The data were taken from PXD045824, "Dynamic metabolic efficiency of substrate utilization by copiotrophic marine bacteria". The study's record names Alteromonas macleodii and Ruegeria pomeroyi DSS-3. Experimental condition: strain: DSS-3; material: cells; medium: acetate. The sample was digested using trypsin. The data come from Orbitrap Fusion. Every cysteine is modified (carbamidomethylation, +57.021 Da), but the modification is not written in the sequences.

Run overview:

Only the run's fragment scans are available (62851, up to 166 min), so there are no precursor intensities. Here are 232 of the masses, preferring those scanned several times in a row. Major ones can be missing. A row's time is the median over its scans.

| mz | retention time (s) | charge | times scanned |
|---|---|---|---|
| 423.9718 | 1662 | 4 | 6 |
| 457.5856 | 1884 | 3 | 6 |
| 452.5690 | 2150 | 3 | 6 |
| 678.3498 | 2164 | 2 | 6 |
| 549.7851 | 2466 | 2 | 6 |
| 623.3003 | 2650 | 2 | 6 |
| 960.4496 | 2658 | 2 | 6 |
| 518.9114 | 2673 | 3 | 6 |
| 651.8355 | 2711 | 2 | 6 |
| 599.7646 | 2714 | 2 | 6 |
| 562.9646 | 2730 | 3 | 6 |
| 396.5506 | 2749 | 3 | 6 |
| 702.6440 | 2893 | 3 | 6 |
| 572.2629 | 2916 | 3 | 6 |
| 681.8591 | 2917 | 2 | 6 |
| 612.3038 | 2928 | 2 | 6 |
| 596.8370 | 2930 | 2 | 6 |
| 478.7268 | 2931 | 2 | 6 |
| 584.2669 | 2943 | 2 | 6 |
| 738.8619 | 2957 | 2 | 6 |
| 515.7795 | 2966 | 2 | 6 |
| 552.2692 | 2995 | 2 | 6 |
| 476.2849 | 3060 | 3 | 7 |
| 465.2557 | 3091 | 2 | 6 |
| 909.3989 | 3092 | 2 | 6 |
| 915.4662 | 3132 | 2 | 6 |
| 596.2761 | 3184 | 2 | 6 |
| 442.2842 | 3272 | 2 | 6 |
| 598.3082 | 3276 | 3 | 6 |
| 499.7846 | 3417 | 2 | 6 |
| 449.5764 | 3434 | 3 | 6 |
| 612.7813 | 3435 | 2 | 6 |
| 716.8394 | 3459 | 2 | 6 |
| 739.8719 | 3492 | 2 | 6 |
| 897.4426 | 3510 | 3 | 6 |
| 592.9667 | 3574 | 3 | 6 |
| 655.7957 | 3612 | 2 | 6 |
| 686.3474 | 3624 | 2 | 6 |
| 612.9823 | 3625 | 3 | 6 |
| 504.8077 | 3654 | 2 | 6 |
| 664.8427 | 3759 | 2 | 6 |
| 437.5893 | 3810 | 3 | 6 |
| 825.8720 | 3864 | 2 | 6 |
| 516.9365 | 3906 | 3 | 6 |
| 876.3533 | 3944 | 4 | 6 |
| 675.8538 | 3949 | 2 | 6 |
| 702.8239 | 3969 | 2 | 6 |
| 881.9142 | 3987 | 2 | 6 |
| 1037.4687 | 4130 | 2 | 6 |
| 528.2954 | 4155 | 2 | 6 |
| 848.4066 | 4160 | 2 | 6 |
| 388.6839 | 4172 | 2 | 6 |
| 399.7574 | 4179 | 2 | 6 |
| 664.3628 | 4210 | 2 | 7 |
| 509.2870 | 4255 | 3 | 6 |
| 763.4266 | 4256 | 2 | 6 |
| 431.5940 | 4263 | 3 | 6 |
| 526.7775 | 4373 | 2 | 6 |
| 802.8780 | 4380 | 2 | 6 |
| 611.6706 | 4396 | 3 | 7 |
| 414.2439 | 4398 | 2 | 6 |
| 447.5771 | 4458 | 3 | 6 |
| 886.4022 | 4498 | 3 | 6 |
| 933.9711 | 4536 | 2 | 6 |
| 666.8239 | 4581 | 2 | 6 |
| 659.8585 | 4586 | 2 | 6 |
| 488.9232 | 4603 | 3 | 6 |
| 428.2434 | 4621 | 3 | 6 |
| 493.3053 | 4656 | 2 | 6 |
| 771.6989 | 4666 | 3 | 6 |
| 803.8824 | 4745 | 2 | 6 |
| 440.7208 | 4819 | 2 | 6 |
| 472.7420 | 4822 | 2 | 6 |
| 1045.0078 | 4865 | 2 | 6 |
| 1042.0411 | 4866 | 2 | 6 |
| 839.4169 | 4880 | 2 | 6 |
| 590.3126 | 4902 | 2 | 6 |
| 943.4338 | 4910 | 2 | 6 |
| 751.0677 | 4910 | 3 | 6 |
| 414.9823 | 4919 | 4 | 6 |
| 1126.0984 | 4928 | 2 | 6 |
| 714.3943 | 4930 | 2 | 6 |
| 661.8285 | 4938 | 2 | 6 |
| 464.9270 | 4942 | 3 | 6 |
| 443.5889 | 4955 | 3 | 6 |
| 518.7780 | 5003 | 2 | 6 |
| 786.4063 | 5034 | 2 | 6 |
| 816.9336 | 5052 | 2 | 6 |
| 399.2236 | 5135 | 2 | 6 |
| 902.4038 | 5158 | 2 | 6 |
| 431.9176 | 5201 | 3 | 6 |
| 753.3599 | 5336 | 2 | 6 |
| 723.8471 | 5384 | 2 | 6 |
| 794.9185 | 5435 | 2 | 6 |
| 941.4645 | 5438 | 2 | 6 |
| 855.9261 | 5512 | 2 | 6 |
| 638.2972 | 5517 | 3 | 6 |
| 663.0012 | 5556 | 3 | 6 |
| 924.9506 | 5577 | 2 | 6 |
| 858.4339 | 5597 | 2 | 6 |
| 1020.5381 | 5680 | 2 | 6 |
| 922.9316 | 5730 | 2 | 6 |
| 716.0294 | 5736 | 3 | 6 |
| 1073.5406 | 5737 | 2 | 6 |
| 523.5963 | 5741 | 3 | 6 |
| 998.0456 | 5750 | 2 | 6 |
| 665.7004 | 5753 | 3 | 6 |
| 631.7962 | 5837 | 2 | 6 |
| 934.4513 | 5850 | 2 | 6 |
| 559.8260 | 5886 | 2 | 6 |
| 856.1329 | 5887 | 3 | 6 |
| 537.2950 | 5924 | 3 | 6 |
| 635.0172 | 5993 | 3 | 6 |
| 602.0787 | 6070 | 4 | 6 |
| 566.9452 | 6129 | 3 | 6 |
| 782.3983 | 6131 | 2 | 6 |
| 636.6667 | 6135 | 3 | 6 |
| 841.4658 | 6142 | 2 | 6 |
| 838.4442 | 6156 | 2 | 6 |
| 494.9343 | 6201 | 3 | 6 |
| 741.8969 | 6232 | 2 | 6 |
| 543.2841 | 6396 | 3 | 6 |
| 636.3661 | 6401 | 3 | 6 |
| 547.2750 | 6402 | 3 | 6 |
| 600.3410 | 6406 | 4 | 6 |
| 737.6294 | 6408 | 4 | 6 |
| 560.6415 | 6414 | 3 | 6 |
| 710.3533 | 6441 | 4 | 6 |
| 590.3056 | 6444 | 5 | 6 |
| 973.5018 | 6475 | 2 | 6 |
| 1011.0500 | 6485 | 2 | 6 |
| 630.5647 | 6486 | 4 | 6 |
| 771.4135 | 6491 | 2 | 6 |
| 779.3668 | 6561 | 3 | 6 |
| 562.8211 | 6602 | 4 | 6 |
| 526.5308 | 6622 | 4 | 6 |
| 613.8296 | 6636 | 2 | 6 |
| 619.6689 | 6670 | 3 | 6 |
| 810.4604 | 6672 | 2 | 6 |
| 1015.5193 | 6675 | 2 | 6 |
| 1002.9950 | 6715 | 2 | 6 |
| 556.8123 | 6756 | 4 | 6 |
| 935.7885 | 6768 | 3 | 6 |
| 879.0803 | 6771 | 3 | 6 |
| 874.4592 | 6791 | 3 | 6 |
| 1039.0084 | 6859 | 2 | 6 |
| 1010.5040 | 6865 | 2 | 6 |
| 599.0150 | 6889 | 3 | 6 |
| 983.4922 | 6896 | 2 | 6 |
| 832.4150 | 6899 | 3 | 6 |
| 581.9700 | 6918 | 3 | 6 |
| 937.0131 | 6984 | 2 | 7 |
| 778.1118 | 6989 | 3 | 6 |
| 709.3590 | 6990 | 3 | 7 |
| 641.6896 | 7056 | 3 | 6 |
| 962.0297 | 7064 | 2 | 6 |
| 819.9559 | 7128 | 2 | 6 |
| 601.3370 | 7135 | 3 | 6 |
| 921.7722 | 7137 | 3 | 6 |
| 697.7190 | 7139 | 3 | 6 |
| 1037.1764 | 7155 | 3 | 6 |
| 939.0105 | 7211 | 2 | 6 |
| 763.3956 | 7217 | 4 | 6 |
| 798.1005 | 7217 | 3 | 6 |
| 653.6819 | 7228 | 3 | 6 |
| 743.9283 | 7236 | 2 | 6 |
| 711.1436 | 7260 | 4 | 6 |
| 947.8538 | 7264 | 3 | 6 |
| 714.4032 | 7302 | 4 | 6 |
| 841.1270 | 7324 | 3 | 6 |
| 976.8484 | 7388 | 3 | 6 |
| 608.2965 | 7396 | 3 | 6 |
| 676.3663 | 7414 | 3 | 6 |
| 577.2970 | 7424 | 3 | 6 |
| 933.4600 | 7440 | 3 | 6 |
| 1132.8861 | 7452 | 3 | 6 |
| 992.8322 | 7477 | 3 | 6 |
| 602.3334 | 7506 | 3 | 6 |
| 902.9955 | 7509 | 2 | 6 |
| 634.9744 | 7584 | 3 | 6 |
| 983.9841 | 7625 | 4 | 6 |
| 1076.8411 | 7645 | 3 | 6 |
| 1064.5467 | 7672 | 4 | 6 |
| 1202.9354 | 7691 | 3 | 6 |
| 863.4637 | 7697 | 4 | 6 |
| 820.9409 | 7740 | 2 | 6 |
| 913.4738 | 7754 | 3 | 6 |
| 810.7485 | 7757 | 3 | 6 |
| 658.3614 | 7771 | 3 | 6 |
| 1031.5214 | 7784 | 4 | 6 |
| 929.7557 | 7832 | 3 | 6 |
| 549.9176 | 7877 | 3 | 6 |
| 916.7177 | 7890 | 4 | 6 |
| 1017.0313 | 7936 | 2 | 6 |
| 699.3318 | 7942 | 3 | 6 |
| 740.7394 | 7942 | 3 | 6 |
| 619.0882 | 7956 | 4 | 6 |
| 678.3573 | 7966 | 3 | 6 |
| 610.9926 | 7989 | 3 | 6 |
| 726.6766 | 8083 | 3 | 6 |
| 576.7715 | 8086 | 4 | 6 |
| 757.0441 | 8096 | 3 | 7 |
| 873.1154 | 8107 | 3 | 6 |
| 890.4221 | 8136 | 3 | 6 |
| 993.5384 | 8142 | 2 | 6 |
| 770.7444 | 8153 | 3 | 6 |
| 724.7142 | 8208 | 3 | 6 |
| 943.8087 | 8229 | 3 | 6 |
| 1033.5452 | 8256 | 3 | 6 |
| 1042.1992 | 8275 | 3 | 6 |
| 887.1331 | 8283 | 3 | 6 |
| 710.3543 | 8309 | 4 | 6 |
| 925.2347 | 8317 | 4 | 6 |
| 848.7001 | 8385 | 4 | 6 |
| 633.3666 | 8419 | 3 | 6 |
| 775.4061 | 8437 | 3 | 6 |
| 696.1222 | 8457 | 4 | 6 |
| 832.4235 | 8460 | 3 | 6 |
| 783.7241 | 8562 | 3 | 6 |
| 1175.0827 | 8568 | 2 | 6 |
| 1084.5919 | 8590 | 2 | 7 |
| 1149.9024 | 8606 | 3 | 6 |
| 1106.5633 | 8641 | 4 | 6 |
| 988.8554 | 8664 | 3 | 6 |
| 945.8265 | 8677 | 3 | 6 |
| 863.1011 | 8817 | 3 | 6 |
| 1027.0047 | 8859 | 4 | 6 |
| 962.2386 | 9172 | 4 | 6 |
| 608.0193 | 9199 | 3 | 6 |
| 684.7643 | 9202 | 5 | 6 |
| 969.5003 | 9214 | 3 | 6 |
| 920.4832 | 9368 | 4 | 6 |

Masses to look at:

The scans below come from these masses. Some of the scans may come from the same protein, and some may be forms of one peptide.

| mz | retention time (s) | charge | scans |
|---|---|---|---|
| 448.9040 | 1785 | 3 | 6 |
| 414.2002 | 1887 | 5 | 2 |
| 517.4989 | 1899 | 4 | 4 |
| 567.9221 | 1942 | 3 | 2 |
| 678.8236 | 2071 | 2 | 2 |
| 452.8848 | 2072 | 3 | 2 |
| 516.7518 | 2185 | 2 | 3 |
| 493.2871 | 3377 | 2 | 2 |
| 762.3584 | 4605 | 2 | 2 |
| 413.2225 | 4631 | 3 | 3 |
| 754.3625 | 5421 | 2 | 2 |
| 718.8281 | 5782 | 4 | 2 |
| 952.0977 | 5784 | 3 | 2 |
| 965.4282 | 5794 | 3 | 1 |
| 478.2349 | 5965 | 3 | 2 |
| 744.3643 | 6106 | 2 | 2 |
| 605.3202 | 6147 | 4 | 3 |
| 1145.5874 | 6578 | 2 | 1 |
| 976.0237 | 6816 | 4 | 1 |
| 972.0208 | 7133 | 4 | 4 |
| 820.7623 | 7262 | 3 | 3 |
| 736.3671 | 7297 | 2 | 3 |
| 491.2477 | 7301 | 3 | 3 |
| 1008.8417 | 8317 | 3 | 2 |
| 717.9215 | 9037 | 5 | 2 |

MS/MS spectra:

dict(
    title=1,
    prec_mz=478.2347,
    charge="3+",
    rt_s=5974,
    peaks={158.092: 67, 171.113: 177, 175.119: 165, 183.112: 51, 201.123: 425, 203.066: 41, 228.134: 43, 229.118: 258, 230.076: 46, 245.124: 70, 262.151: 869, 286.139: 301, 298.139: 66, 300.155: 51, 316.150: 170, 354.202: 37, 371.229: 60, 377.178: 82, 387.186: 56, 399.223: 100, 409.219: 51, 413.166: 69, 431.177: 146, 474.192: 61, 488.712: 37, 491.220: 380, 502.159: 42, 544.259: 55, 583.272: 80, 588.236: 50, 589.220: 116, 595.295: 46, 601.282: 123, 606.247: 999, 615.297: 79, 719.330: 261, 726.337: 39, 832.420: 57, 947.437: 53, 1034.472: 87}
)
Top candidate: AVDLSDLIDNDSR
Confidence in the match: 99%
Peak assignments:
606.247  y5
262.151  y2
201.123  int LS
491.220  y4
286.139  b3
719.330  y6
229.118  int DL
171.113  b2
316.150  int DLS
175.119  y1
431.177  int DLSD
601.282  b6
589.220  y5-NH3
399.223  b4
1034.472  y9
377.178  y3
583.272  b6-H2O
245.124  y2-NH3
158.092  y1-NH3
298.139  int DLS-H2O
474.192  y4-NH3
371.229  a4
832.420  y7
947.437  y8
183.112  int LS-H2O
588.236  y5-H2O
230.076  int DN
203.066  int SD

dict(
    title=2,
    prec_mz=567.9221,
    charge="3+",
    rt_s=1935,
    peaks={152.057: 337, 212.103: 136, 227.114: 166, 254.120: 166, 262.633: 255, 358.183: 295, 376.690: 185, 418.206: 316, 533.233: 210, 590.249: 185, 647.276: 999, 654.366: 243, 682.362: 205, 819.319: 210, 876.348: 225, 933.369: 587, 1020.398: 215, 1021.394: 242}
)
Top candidate: SRNPNLSGGGDGGDENR
Confidence in the match: 99%
Peak assignments:
647.276  y6
933.369  y10
418.206  y3
358.183  b3
654.366  a6
1021.394  y11 M+1
876.348  y9
1020.398  y11
533.233  y4
819.319  y8
682.362  b6
376.690  b7-NH3^2
590.249  y5
227.114  b2-NH3
212.103  int NP

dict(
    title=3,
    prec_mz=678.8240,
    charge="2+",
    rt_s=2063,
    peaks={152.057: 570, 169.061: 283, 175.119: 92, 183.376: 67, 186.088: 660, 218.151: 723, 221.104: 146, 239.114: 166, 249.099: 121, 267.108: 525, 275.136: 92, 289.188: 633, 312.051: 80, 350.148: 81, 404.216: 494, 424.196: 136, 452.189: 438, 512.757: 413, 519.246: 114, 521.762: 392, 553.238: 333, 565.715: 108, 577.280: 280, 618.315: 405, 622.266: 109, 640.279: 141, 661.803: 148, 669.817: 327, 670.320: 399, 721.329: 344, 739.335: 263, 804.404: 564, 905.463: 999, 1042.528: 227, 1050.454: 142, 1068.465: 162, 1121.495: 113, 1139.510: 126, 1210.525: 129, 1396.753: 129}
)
Top candidate: GQEHTSVVDDAAK
Confidence in the match: 99%
Peak assignments:
905.463  y9
218.151  y2
186.088  b2
289.188  y3
804.404  y8
267.108  int EH
404.216  y4
452.189  b4
512.757  y10-H2O^2
618.315  y6
670.320  parent-NH3^2
521.762  y10^2
721.329  b7-H2O
553.238  b5
669.817  parent-H2O^2
169.061  b2-NH3
577.280  y11-H2O^2
739.335  b7
1042.528  y10
239.114  int HT
1068.465  b10
221.104  int HT-H2O
1050.454  b10-H2O
640.279  b6
424.196  a4
1210.525  b12
1139.510  b11
249.099  int EH-H2O
519.246  y5
1121.495  b11-H2O
622.266  b6-H2O

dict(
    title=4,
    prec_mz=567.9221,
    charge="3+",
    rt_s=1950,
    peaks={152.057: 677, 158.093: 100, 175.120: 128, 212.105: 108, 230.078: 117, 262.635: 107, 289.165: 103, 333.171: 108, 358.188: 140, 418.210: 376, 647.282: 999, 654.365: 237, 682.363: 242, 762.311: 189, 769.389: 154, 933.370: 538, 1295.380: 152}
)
The same precursor as scan 2 and at about the same time. Recurring here: scan 2's b3, b6, y3, y6 and y10.
Top candidate: SRNPNLSGGGDGGDENR
Confidence in the match: 99%
Peak assignments:
647.282  y6
933.370  y10
418.210  y3
682.363  b6
762.311  y7
769.389  b7
358.188  b3
175.120  y1
230.078  int GGD
333.171  b6-NH3^2
212.105  int NP
289.165  y2
158.093  y1-NH3

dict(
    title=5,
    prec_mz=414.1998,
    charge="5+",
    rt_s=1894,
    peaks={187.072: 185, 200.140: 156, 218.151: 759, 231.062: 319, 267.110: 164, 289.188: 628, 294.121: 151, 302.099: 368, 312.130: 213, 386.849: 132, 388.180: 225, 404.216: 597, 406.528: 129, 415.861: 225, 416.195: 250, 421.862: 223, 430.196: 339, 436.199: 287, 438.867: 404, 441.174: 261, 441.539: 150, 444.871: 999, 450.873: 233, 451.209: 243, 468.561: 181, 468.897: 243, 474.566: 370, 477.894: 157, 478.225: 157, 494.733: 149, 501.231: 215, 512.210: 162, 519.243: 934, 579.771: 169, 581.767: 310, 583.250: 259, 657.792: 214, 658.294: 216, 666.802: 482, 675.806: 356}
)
Against scan 3, this peptide measures about 710.33 Da heavier. Shared peaks include that scan's y2, y3, y4 and y5.
Top candidate: SSHEAAKGQEHTSVVDDAAK
Confidence in the match: 99%
Peak assignments:
519.243  y5
218.151  y2
289.188  y3
404.216  y4
666.802  b13-H2O^2
302.099  int DDA
675.806  b13^2
231.062  int DD
581.767  b11^2
441.174  b4
583.250  b6
451.209  b13^3 M+1
450.873  b13^3
388.180  b11^3
421.862  b12^3
501.231  y5-H2O
312.130  b3
187.072  int DA
267.110  int HE
512.210  b5
200.140  y2-H2O
294.121  b3-H2O

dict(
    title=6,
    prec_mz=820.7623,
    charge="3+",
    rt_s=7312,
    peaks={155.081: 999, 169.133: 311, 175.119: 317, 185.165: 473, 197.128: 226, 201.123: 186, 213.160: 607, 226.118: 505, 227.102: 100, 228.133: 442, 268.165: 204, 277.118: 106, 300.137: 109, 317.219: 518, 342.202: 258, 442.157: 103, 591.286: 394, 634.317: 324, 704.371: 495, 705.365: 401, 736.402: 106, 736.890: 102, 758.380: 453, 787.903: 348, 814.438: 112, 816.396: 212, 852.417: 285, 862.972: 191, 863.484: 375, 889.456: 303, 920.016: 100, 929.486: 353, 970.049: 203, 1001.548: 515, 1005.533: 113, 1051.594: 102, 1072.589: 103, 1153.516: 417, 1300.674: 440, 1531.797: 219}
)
Top candidate: GPAPENLHIPVAEFVDENTIKLG
Confidence in the match: 90%
Peak assignments:
155.081  b2
317.219  y3
226.118  b3
704.371  int PENLHI
591.286  int PENLH
929.486  b9
889.456  y8
1531.797  y14
816.396  b8
268.165  int PVA
814.438  y15-NH3^2
736.890  b14^2

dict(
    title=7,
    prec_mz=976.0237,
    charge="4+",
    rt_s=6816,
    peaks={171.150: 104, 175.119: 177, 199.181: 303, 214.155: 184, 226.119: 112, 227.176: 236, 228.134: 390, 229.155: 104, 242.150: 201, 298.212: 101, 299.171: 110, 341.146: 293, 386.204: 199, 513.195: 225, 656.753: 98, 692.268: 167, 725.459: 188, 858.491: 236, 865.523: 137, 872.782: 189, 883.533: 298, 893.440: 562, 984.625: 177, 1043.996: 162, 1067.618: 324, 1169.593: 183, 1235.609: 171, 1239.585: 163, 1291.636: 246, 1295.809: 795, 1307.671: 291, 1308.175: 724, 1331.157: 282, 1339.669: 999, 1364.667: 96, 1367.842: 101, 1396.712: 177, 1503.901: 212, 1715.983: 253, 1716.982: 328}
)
Top candidate: LLASLQVSAVQIPGADGDM[+15.9949]TAMPDHAPTITTLRPGVLK
Confidence in the match: 45%
Other contenders: LLASLQVSAVQIPGADGDMTAM[+15.9949]PDHAPTITTLRPGVLK (confidence 40%)
Positional isomers that this scan does not fully resolve.
Peak assignments (best match):
1339.669  y26^2
1295.809  y12
1308.175  y26-CH4SO^2 M+1
893.440  y26^3
228.134  int QV
1716.982  y16 M+1
199.181  a2
883.533  b9
341.146  int PGAD
1307.671  y26-CH4SO^2
1331.157  y26-NH3^2
1715.983  y16
858.491  y16^2
227.176  b2
513.195  int PGADGD
1503.901  y14
242.150  int LQ
386.204  int QVSA
725.459  b7
214.155  int LQ-CO
1169.593  y22^2
984.625  y9
865.523  b9-H2O
226.119  int PGA
299.171  int AVQ
298.212  b3

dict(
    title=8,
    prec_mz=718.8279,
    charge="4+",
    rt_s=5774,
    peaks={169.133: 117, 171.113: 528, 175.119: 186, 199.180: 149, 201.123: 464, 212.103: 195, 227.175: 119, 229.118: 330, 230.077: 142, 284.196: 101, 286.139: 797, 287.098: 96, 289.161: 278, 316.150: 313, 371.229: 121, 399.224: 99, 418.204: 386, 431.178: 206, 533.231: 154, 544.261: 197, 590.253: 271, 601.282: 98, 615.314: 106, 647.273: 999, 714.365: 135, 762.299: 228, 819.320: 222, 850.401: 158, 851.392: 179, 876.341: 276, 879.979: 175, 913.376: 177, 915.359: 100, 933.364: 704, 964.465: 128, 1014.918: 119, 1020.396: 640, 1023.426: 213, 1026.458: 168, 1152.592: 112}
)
Relative to scan 2, this peptide measures about 1170.54 Da heavier. Shared peaks include that scan's y3, y4, y5, y6, y8, y9, y10 and y11.
Top candidate: AVDLSDLIDNDSRNPNLSGGGDGGDENR
Confidence in the match: 99%
Peak assignments:
647.273  y6
286.139  b3
933.364  y10
1020.396  y11
171.113  b2
201.123  int LS
418.204  y3
229.118  int DL
316.150  int DLS
289.161  y2
876.341  y9
590.253  y5
762.299  y7
819.320  y8
1023.426  y20^2
431.178  int DLSD
212.103  int NP
175.119  y1
533.231  y4
199.180  int LI-CO
230.077  int DN
714.365  b7
371.229  a4
227.175  int LI
1014.918  y20-NH3^2
915.359  y10-H2O
399.224  b4
601.282  b6
287.098  int GGGD

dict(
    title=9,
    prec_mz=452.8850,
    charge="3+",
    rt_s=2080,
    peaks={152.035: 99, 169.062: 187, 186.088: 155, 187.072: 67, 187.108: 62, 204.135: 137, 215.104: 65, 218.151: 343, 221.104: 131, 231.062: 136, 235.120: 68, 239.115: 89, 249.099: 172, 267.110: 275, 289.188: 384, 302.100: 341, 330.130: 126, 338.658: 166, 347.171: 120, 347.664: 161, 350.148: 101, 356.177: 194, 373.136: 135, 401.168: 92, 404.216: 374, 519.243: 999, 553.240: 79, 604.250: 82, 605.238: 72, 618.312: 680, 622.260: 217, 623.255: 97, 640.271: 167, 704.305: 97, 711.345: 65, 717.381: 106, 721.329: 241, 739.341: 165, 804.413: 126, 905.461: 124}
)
Same neutral mass as scan 3, at another charge and at about the same time. Shared peaks include that scan's b7, y2, y3, y4, y5, y6, y8 and y9.
Top candidate: GQEHTSVVDDAAK
Confidence in the match: 99%
Peak assignments:
519.243  y5
618.312  y6
289.188  y3
404.216  y4
218.151  y2
302.100  int DDA
267.110  int EH
721.329  b7-H2O
622.260  b6-H2O
169.062  b2-NH3
249.099  int EH-H2O
640.271  b6
739.341  b7
186.088  b2
231.062  int DD
373.136  int DDAA
221.104  int HT-H2O
330.130  int VDD
804.413  y8
905.461  y9
717.381  y7
401.168  int VDDA
239.115  int HT
553.240  b5
187.072  int DA
711.345  a7
215.104  int VD
187.108  int SV

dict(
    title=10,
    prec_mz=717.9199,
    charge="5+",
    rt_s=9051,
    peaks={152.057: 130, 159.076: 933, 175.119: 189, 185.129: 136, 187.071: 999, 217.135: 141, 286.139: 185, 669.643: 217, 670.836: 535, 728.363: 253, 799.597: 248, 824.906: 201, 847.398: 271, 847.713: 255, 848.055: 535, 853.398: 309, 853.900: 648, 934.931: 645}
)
Top candidate: unassigned

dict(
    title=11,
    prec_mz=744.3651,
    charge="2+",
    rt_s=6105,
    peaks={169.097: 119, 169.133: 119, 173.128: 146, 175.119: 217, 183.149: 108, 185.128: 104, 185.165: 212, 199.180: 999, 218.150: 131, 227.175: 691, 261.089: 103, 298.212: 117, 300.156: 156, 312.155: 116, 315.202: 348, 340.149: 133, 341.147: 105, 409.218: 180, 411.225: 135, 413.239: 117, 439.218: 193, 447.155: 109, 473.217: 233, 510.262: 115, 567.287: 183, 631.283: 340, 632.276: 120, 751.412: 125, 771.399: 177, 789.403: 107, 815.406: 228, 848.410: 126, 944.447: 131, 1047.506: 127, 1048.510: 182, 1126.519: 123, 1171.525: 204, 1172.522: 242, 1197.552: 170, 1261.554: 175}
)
Top candidate: LLADMEALGTHM[+15.9949]GL
Confidence in the match: 99%
Peak assignments:
199.180  a2
227.175  b2
631.283  y6
473.217  y4
815.406  y8
567.287  y6-CH4SO
409.218  y4-CH4SO
1261.554  y12
1197.552  y12-CH4SO
300.156  int LAD
944.447  y9
751.412  y8-CH4SO
1126.519  y11-CH4SO
298.212  b3
413.239  b4
447.155  int ADME
185.128  int LA
261.089  int ME

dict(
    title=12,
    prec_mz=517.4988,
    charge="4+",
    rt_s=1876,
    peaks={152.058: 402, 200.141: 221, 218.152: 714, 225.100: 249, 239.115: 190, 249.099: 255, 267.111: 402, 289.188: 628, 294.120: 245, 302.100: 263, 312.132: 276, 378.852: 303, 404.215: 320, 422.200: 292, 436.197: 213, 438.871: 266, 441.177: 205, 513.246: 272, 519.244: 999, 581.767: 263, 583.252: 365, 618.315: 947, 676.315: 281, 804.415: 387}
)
Same neutral mass as scan 5, at another charge and at about the same time. The peaks in common include scan 5's b3, b4, b6, b11^2, y2, y3, y4 and y5.
Top candidate: SSHEAAKGQEHTSVVDDAAK
Confidence in the match: 99%
Peak assignments:
519.244  y5
618.315  y6
218.152  y2
289.188  y3
267.111  int HE
804.415  y8
583.252  b6
404.215  y4
312.132  b3
513.246  b10^2
302.100  int DDA
581.767  b11^2
249.099  int HE-H2O
225.100  int SH
294.120  b3-H2O
200.141  y2-H2O
441.177  b4
239.115  int HT

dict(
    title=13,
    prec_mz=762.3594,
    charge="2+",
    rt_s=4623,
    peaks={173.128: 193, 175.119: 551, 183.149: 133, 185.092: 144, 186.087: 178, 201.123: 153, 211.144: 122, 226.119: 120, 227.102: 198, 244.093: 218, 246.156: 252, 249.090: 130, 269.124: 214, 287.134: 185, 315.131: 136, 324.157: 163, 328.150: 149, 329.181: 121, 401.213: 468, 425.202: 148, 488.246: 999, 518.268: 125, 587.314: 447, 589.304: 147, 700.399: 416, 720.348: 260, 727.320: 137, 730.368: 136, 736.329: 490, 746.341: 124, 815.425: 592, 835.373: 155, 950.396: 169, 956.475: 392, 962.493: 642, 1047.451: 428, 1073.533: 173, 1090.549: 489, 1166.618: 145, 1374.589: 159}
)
Top candidate: ANTM[+15.9949]QFDLVSPER
Confidence in the match: 99%
Peak assignments:
488.246  y4
962.493  y8
815.425  y7
175.119  y1
1090.549  y9
401.213  y3
587.314  y5
700.399  y6
269.124  b3-H2O
227.102  int PE
287.134  b3
186.087  b2
1073.533  y9-NH3
185.092  int SP
249.090  int TM[+15.9949]
Probable co-eluting peptide: TVQDAPSLPPETPDDMASNAAR/3 at m/z 761.69, with b2 201.123, y2 246.156, b3 329.181, y5 518.268, y6 589.304, y7 720.348, y8 835.373, y9 950.396, y10 1047.451, y13 1374.589

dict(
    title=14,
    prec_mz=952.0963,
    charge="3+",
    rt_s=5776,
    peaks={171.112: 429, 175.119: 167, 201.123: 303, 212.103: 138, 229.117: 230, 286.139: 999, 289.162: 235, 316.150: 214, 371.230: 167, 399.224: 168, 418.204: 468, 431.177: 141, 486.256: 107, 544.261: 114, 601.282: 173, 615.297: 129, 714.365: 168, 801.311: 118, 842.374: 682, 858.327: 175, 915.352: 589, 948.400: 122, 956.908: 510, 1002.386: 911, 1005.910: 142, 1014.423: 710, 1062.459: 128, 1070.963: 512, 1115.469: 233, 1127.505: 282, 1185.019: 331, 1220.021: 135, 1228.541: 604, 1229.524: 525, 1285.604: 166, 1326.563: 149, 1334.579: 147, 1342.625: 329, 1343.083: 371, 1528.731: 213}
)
Top candidate: AVDLSDLIDNDSRNPNLSGGGD[-18.0106]GGDENR
Confidence in the match: 45%
Other contenders: AVDLSDLIDNDSRNPNLSGGGDGGD[-18.0106]ENR (confidence 45%)
Positional isomers that this scan does not fully resolve.
Peak assignments (best match):
286.139  b3
1002.386  y11
1014.423  y20^2
842.374  y17^2
1228.541  y24^2
915.352  y10
1070.963  y21^2
956.908  y19^2
418.204  y3
171.112  b2
1185.019  y23^2
201.123  int LS
1127.505  y22^2
289.162  y2
1115.469  y12
229.117  int DL
316.150  int DLS
1528.731  b14
858.327  y9
601.282  b6
399.224  b4
714.365  b7
371.230  a4
175.119  y1
1326.563  y14
1005.910  y20-NH3^2
431.177  int DLSD
212.103  int NP
1220.021  y24-NH3^2
1062.459  y21-NH3^2
948.400  y19-NH3^2
801.311  y8
486.256  b5

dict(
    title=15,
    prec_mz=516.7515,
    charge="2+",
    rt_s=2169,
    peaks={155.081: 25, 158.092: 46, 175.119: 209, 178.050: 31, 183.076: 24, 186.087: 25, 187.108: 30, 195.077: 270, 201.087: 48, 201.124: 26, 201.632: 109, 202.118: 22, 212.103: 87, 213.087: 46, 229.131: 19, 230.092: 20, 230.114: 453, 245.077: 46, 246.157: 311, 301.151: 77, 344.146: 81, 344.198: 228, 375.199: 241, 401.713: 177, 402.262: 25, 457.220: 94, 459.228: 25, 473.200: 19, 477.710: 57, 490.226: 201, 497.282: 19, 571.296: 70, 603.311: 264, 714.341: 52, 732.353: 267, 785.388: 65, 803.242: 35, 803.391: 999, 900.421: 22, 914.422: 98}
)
Top candidate: TQAEIDEAR
Confidence in the match: 99%
Peak assignments:
803.391  y7
230.114  b2
246.157  y2
732.353  y6
603.311  y5
375.199  y3
175.119  y1
490.226  y4
914.422  y8-NH3
457.220  y8-H2O^2
212.103  b2-H2O
301.151  b3
785.388  y7-H2O
714.341  y6-H2O
201.087  int AE
245.077  int DE
158.092  y1-NH3
213.087  b2-NH3
183.076  int AE-H2O
202.118  a2
473.200  y4-NH3
229.131  y2-NH3

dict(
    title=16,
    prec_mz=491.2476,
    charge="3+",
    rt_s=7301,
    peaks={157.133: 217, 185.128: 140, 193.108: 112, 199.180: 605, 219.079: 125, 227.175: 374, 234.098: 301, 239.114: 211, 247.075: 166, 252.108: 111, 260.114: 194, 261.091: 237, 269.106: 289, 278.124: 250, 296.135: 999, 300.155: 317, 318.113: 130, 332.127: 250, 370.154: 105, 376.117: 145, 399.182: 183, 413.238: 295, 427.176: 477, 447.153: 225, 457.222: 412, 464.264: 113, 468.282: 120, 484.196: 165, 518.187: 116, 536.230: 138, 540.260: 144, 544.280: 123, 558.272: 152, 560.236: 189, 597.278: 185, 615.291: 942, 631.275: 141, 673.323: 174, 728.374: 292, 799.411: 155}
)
Compared with scan 11, the neutral mass is about 15.99 Da lighter. The peaks in common include that scan's b2 and b4. Shifted by that mass: scan 11's y4 to 457.222, y6 to 615.291, y8 to 799.411.
Top candidate: LLADMEALGTHMGL
Confidence in the match: 99%
Peak assignments:
296.135  int GTH
615.291  y6
199.180  a2
427.176  int GTHM
457.222  y4
227.175  b2
300.155  int LAD
413.238  b4
728.374  y7
278.124  int GTH-H2O
332.127  int MEA
447.153  int ADME
597.278  y6-H2O
673.323  b6
799.411  y8
558.272  y5
376.117  int DME
540.260  y5-H2O
318.113  int ADM
544.280  b5
370.154  int THM

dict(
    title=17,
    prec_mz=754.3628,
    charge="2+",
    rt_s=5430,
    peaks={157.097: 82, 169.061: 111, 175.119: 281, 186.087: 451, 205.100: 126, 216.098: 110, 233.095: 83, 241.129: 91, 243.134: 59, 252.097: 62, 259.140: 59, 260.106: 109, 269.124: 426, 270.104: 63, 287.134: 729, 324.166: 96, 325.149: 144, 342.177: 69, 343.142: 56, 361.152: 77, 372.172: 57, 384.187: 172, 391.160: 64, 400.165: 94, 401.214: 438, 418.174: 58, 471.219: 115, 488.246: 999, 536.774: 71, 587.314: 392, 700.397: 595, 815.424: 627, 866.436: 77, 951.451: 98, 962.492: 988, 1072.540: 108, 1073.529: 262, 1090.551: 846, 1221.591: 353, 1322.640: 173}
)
Against scan 13, this peptide measures about 15.99 Da lighter. The peaks in common include scan 13's y1, y3, y4, y5, y6, y7, y8 and y9.
Top candidate: ANTMQFDLVSPER
Confidence in the match: 99%
Peak assignments:
488.246  y4
962.492  y8
1090.551  y9
287.134  b3
815.424  y7
700.397  y6
186.087  b2
401.214  y3
269.124  b3-H2O
587.314  y5
1221.591  y10
175.119  y1
1073.529  y9-NH3
1322.640  y11
384.187  y3-NH3
205.100  int TM-CO
471.219  y4-NH3
169.061  b2-NH3
216.098  int NT
260.106  int MQ
1072.540  y9-H2O
400.165  b4-H2O
233.095  int TM
361.152  int TMQ
536.774  y9-H2O^2
391.160  int QFD
270.104  b3-NH3
259.140  a3
418.174  b4
343.142  int TMQ-H2O

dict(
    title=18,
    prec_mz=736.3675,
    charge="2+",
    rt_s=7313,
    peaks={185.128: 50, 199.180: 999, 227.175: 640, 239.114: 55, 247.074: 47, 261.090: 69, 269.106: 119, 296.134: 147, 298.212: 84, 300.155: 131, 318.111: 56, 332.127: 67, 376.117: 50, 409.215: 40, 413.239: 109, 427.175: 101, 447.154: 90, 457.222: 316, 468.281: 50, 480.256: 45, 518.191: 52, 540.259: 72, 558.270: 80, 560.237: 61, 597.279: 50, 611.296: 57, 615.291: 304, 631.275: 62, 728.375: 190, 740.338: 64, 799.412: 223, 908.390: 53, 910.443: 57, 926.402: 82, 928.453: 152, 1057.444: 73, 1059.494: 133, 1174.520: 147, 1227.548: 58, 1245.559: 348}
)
The same neutral mass as scan 16, at another charge and at about the same time. The peaks in common include scan 16's b2, b4, y4, y5, y6, y7 and y8.
Top candidate: LLADMEALGTHMGL
Confidence in the match: 99%
Peak assignments:
199.180  a2
227.175  b2
1245.559  y12
457.222  y4
615.291  y6
799.412  y8
728.375  y7
928.453  y9
296.134  int GTH
1174.520  y11
1059.494  y10
300.155  int LAD
269.106  int HM
413.239  b4
427.175  int GTHM
447.154  int ADME
298.212  b3
558.270  y5
540.259  y5-H2O
261.090  int ME
332.127  int MEA
1227.548  y12-H2O
910.443  y9-H2O
318.111  int ADM
239.114  int TH
597.279  y6-H2O
185.128  int LA
376.117  int DME
247.074  int DM

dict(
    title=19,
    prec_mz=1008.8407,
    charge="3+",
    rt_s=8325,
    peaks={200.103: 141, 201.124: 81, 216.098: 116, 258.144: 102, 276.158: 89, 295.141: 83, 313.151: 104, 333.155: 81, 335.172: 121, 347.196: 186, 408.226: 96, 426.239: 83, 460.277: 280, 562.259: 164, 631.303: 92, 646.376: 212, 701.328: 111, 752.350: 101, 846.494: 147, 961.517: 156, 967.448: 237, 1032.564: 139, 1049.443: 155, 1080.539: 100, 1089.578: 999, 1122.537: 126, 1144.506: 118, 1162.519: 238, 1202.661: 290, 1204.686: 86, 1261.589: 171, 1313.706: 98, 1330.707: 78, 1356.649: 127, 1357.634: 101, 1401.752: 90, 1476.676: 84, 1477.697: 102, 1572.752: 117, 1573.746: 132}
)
Top candidate: VEGPEGTSEYLVTGGFAQIGADSLSVLAEK
Confidence in the match: 99%
Peak assignments:
1089.578  y11
1202.661  y12
460.277  y4
1162.519  b11
646.376  y6
347.196  y3
1261.589  b12
961.517  y9
1049.443  b10
846.494  y8
200.103  int AQ
1032.564  y10
1144.506  b11-H2O
216.098  int TGG
258.144  a3
1313.706  y13-NH3
1401.752  y14
276.158  y2
1476.676  b15
201.124  a2
333.155  int GGFA
1330.707  y13

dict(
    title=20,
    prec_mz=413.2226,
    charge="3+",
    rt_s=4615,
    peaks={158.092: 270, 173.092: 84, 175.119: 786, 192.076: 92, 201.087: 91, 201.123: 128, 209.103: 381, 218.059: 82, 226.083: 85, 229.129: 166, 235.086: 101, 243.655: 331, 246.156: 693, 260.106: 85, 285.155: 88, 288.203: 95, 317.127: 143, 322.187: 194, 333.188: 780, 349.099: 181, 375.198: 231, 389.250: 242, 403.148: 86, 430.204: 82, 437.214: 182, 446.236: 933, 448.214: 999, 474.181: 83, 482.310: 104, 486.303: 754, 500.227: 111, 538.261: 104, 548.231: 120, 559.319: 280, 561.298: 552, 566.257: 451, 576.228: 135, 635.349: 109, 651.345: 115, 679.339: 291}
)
Top candidate: AHLDELIAEAR
Confidence in the match: 99%
Peak assignments:
446.236  y4
175.119  y1
246.156  y2
566.257  b5
209.103  b2
679.339  b6
559.319  y5
158.092  y1-NH3
375.198  y3
322.187  b3
437.214  b4
229.129  y2-NH3
651.345  a6
538.261  a5
201.087  int AE
173.092  int AE-CO

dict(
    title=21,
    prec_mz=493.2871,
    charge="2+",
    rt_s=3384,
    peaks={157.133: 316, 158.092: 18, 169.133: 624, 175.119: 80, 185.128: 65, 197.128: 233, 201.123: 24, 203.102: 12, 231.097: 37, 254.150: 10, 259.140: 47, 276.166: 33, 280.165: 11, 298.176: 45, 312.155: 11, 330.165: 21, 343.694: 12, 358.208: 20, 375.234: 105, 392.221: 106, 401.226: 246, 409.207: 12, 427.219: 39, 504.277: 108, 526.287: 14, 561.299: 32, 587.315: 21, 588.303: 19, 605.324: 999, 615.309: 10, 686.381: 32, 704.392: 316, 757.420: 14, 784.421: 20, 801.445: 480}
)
Top candidate: AIPVTEVTR
Confidence in the match: 99%
Peak assignments:
605.324  y5
169.133  int PV-CO
801.445  y7
704.392  y6
157.133  a2
401.226  y7^2
197.128  int PV
504.277  y4
392.221  y7-H2O^2
375.234  y3
175.119  y1
185.128  b2
259.140  y2-NH3
298.176  int PVT
427.219  int PVTE
231.097  int TE
276.166  y2
686.381  y6-H2O
201.123  int VT
330.165  int VTE
587.315  y5-H2O
784.421  y7-NH3
358.208  y3-NH3
588.303  y5-NH3
158.092  y1-NH3
526.287  int PVTEV
343.694  y6-H2O^2
203.102  int TE-CO
312.155  int VTE-H2O
280.165  int PVT-H2O

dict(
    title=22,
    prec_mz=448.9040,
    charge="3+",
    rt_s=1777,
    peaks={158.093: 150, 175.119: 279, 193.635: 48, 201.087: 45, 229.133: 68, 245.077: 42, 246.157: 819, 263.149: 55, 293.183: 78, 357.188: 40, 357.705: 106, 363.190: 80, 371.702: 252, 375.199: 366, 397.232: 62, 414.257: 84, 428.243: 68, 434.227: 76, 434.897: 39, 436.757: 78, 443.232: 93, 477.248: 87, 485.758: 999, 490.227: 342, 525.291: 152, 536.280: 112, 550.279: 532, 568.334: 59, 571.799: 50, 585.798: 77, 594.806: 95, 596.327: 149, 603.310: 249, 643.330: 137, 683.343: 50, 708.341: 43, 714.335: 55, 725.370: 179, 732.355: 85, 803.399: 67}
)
Against scan 15, this peptide measures about 312.20 Da heavier. Shared peaks include that scan's y1, y2, y3, y4, y5 and y6.
Top candidate: RRTQAEIDEAR
Confidence in the match: 99%
Peak assignments:
485.758  b8^2
246.157  y2
550.279  b9^2
375.199  y3
490.227  y4
175.119  y1
371.702  b6^2
603.310  y5
725.370  b6-NH3
525.291  b4-NH3
158.093  y1-NH3
596.327  b5-NH3
594.806  y10^2
443.232  parent-NH3^3
477.248  b8-NH3^2
732.355  y6
414.257  b3
363.190  b6-NH3^2
585.798  b10^2
229.133  y2-NH3
428.243  b7^2
397.232  b3-NH3
263.149  b4-NH3^2
201.087  int AE
245.077  int DE
357.188  y3-H2O

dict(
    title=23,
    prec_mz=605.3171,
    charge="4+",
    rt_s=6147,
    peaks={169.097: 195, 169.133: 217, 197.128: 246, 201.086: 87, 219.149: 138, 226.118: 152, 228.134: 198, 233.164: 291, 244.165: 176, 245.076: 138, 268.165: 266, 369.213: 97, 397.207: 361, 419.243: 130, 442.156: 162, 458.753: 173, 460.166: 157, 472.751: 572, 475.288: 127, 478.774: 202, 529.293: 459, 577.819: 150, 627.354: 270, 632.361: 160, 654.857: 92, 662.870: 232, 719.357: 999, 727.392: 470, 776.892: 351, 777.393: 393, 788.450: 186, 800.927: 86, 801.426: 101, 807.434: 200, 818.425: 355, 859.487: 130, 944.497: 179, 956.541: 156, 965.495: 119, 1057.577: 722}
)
Top candidate: KGPAPENLHIPVAEFVDENTIK
Confidence in the match: 90%
Peak assignments:
719.357  y6
1057.577  b10
472.751  b9^2
727.392  b14^2
529.293  b10^2
397.207  int PVAE
818.425  y7
627.354  b12^2
268.165  int PVA
197.128  int PV
662.870  b13^2
169.133  int PV-CO
807.434  b8
228.134  int NL
169.097  b2-NH3
944.497  b9
460.166  int DENT
226.118  int GPA
577.819  b11^2
245.076  int DE
475.288  y4
965.495  y8
801.426  b15^2 M+1
201.086  int AE
800.927  b15^2

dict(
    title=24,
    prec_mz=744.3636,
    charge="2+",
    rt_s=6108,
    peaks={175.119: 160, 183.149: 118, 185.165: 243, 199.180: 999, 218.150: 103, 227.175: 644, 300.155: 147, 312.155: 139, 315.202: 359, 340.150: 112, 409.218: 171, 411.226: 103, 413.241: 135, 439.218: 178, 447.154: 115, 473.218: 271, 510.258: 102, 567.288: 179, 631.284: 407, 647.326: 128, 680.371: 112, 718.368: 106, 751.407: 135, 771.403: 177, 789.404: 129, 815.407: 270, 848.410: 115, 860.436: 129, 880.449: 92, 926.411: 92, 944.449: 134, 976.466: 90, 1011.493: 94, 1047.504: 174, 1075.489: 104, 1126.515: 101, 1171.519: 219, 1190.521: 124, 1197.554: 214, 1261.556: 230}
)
Same precursor as scan 11 and at about the same time. The peaks in common include scan 11's b2, b4, y4, y6, y8, y9 and y12.
Top candidate: LLADMEALGTHM[+15.9949]GL
Confidence in the match: 99%
Peak assignments:
199.180  a2
227.175  b2
631.284  y6
473.218  y4
815.407  y8
1261.556  y12
1197.554  y12-CH4SO
567.288  y6-CH4SO
409.218  y4-CH4SO
300.155  int LAD
751.407  y8-CH4SO
413.241  b4
944.449  y9
1190.521  y11
447.154  int ADME
680.371  y7-CH4SO
1075.489  y10
1126.515  y11-CH4SO
1011.493  y10-CH4SO
880.449  y9-CH4SO

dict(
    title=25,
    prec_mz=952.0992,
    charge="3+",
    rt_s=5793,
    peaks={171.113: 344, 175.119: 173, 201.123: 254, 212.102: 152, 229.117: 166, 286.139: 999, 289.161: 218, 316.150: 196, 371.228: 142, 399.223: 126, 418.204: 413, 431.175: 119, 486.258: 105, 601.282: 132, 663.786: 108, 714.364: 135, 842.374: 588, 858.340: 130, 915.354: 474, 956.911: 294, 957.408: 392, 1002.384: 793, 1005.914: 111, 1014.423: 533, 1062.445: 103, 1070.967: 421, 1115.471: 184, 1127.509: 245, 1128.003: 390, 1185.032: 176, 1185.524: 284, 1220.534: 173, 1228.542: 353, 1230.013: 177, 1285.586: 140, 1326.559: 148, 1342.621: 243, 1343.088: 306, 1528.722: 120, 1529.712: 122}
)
Top candidate: AVDLSDLIDNDSRNPNLSGGGDGGD[-18.0106]ENR
Confidence in the match: 45%
Other contenders: AVDLSDLIDNDSRNPNLSGGGD[-18.0106]GGDENR (confidence 45%)
Positional isomers that this scan does not fully resolve.
Peak assignments (best match):
286.139  b3
1002.384  y11
842.374  y17^2
1014.423  y20^2
915.354  y10
1070.967  y21^2
418.204  y3
957.408  y19^2 M+1
1128.003  y22^2 M+1
1228.542  y24^2
171.113  b2
956.911  y19^2
201.123  int LS
1127.509  y22^2
289.161  y2
316.150  int DLS
1115.471  y12
175.119  y1
229.117  int DL
212.102  int NP
1326.559  y14
371.228  a4
714.364  b7
601.282  b6
858.340  y9
399.223  b4
1528.722  b14
431.175  int DLSD
1005.914  y20-NH3^2
663.786  y14^2
486.258  b5
1062.445  y21-NH3^2

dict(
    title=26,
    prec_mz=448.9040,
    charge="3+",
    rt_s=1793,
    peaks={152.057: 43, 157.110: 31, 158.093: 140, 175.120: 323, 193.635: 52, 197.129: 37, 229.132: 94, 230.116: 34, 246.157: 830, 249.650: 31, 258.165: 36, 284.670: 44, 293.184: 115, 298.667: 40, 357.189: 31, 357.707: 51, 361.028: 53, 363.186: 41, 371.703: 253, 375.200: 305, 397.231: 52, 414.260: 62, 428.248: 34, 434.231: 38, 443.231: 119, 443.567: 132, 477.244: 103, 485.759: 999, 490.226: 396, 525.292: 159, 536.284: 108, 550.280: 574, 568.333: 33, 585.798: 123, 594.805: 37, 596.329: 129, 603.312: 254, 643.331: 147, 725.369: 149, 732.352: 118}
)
The same precursor as scan 22 and at about the same time. The peaks in common include scan 22's b10^2, y1, y2, y3, y4, y5, y6 and y10^2.
Top candidate: RRTQAEIDEAR
Confidence in the match: 99%
Peak assignments:
485.759  b8^2
246.157  y2
550.280  b9^2
490.226  y4
175.120  y1
375.200  y3
603.312  y5
371.703  b6^2
525.292  b4-NH3
725.369  b6-NH3
158.093  y1-NH3
443.567  parent-NH3^3 M+1
596.329  b5-NH3
585.798  b10^2
443.231  parent-NH3^3
732.352  y6
477.244  b8-NH3^2
229.132  y2-NH3
414.260  b3
397.231  b3-NH3
363.186  b6-NH3^2
298.667  b5-NH3^2
594.805  y10^2
230.116  int TQ
428.248  b7^2
357.189  y3-H2O
157.110  b2^2

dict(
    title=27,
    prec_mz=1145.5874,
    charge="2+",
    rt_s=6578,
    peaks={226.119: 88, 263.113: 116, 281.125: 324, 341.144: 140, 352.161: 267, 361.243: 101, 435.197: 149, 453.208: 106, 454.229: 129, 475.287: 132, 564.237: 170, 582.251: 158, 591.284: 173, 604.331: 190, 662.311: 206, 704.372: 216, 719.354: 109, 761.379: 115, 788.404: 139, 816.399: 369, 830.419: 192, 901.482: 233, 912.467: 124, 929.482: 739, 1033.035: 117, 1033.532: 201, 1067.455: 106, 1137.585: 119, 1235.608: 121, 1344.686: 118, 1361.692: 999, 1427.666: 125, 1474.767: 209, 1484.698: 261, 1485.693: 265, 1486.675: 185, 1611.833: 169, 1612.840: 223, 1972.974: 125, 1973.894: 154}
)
Compared with scan 23, the neutral mass is about 128.08 Da lighter. Recurring here: scan 23's y4 and y6. Shifted by that mass: that scan's b9 to 816.399 (b8 here), b10 to 929.482 (b9 here).
Top candidate: GPAPENLHIPVAEFVDENTIK
Confidence in the match: 90%
Peak assignments:
1361.692  y12
929.482  b9
816.399  b8
901.482  a9
1612.840  y14 M+1
704.372  int PENLHI
1474.767  y13
662.311  b7-NH3
1033.532  y18^2 M+1
604.331  y5
591.284  int PENLH
1611.833  y14
341.144  int PEN
788.404  a8
475.287  y4
454.229  int PENL
1033.035  y18^2
719.354  y6
361.243  y3
226.119  b3

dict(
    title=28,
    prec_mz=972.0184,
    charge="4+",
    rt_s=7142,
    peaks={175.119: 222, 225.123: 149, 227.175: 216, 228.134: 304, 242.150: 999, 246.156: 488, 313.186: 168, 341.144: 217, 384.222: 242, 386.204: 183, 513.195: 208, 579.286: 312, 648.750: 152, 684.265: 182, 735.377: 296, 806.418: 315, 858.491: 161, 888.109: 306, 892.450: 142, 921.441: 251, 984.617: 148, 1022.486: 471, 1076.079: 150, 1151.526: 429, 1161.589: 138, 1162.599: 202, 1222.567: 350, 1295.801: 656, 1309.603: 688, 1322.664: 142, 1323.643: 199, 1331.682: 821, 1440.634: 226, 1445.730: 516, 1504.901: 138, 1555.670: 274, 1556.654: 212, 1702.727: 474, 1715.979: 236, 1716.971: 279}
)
Top candidate: LLASLQVSAVQIPGADGDMTAMPDHAPTITTLRPGVLK
Confidence in the match: 60%
Peak assignments:
1295.801  y12
888.109  y26^3
1716.971  y16 M+1
1715.979  y16
341.144  int PGAD
227.175  b2
513.195  int PGADGD
386.204  int QVSA
858.491  y16^2
984.617  y9
1322.664  y26-H2O^2
1161.589  y22^2

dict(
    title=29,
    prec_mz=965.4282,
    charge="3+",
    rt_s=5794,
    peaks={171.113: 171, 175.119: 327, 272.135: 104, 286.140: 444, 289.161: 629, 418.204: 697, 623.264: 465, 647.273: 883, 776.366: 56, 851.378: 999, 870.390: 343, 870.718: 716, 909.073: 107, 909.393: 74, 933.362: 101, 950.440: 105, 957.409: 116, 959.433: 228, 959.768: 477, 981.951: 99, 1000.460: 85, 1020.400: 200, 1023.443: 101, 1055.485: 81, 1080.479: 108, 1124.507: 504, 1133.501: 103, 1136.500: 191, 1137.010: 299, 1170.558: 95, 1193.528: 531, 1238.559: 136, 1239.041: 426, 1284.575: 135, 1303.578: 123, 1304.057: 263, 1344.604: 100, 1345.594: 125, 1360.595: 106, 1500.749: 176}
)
Top candidate: AVDLSDLIDNDSRNPNLSGGGDGGDENR + a sodium ion in place of a proton (+21.982 Da) (site open)
Confidence in the match: 40%
Peak assignments:
851.378  y17^2
647.273  y6
870.718  y25^3 M+1
418.204  y3
289.161  y2
1193.528  b11
1124.507  b22^2
959.768  parent-H2O^3 M+1
623.264  b6
286.140  b3
1239.041  b25^2
870.390  y25^3
175.119  y1
959.433  parent-H2O^3
1020.400  y11
171.113  b2
957.409  y19-NH3^2
1360.595  b27^2
272.135  y2-NH3
933.362  y10

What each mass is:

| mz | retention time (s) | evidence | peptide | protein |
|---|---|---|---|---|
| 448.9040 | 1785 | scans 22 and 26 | RRTQAEIDEAR | petA |
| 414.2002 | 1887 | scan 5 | SSHEAAKGQEHTSVVDDAAK | atpC |
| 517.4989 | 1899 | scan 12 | SSHEAAKGQEHTSVVDDAAK | atpC |
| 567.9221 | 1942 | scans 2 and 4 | SRNPNLSGGGDGGDENR | petA |
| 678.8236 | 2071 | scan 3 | GQEHTSVVDDAAK | atpC |
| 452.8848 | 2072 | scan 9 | GQEHTSVVDDAAK | atpC |
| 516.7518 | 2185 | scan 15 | TQAEIDEAR | petA |
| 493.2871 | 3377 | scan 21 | AIPVTEVTR | atpC |
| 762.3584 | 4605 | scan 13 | ANTM[+15.9949]QFDLVSPER | atpC |
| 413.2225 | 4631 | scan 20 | AHLDELIAEAR | atpC |
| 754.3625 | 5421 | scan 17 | ANTMQFDLVSPER | atpC |
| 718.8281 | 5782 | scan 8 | AVDLSDLIDNDSRNPNLSGGGDGGDENR | petA |
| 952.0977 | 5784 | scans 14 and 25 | AVDLSDLIDNDSRNPNLSGGGD[-18.0106]GGDENR (site uncertain) | petA |
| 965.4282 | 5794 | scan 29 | AVDLSDLIDNDSRNPNLSGGGDGGDENR with a sodium ion in place of a proton (+21.982 Da); the site is not settled (only a guess) | petA, if the peptide is right |
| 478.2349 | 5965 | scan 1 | AVDLSDLIDNDSR | petA |
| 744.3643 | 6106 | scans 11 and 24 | LLADMEALGTHM[+15.9949]GL | atpC |
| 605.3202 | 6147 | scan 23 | KGPAPENLHIPVAEFVDENTIK | petA |
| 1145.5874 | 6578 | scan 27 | GPAPENLHIPVAEFVDENTIK | petA |
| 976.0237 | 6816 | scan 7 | LLASLQVSAVQIPGADGDM[+15.9949]TAMPDHAPTITTLRPGVLK (site uncertain) | atpC |
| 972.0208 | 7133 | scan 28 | LLASLQVSAVQIPGADGDMTAMPDHAPTITTLRPGVLK (uncertain) | atpC, if the peptide is right |
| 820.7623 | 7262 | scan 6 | GPAPENLHIPVAEFVDENTIKLG | petA |
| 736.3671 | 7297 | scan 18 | LLADMEALGTHMGL | atpC |
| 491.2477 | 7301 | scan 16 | LLADMEALGTHMGL | atpC |
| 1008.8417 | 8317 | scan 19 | VEGPEGTSEYLVTGGFAQIGADSLSVLAEK | atpC |
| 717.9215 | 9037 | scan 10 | unknown | - |

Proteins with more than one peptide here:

- Scans 1, 2, 4, 6, 8, 14, 15, 22, 23, 25, 26 and 27: 8 peptides of Ubiquinol-cytochrome c reductase iron-sulfur subunit (petA, Q5LX56). These scans cover residues 76-114 and 164-187 of its 187 residues. Scan 29 may belong here too.
- Scans 3, 5, 7, 9, 11, 12, 13, 16, 17, 18, 19, 20, 21 and 24: 8 peptides of ATP synthase epsilon chain (atpC, Q5LNP2). These scans cover residues 2-136 of its 136 residues. Scan 28 may belong here too.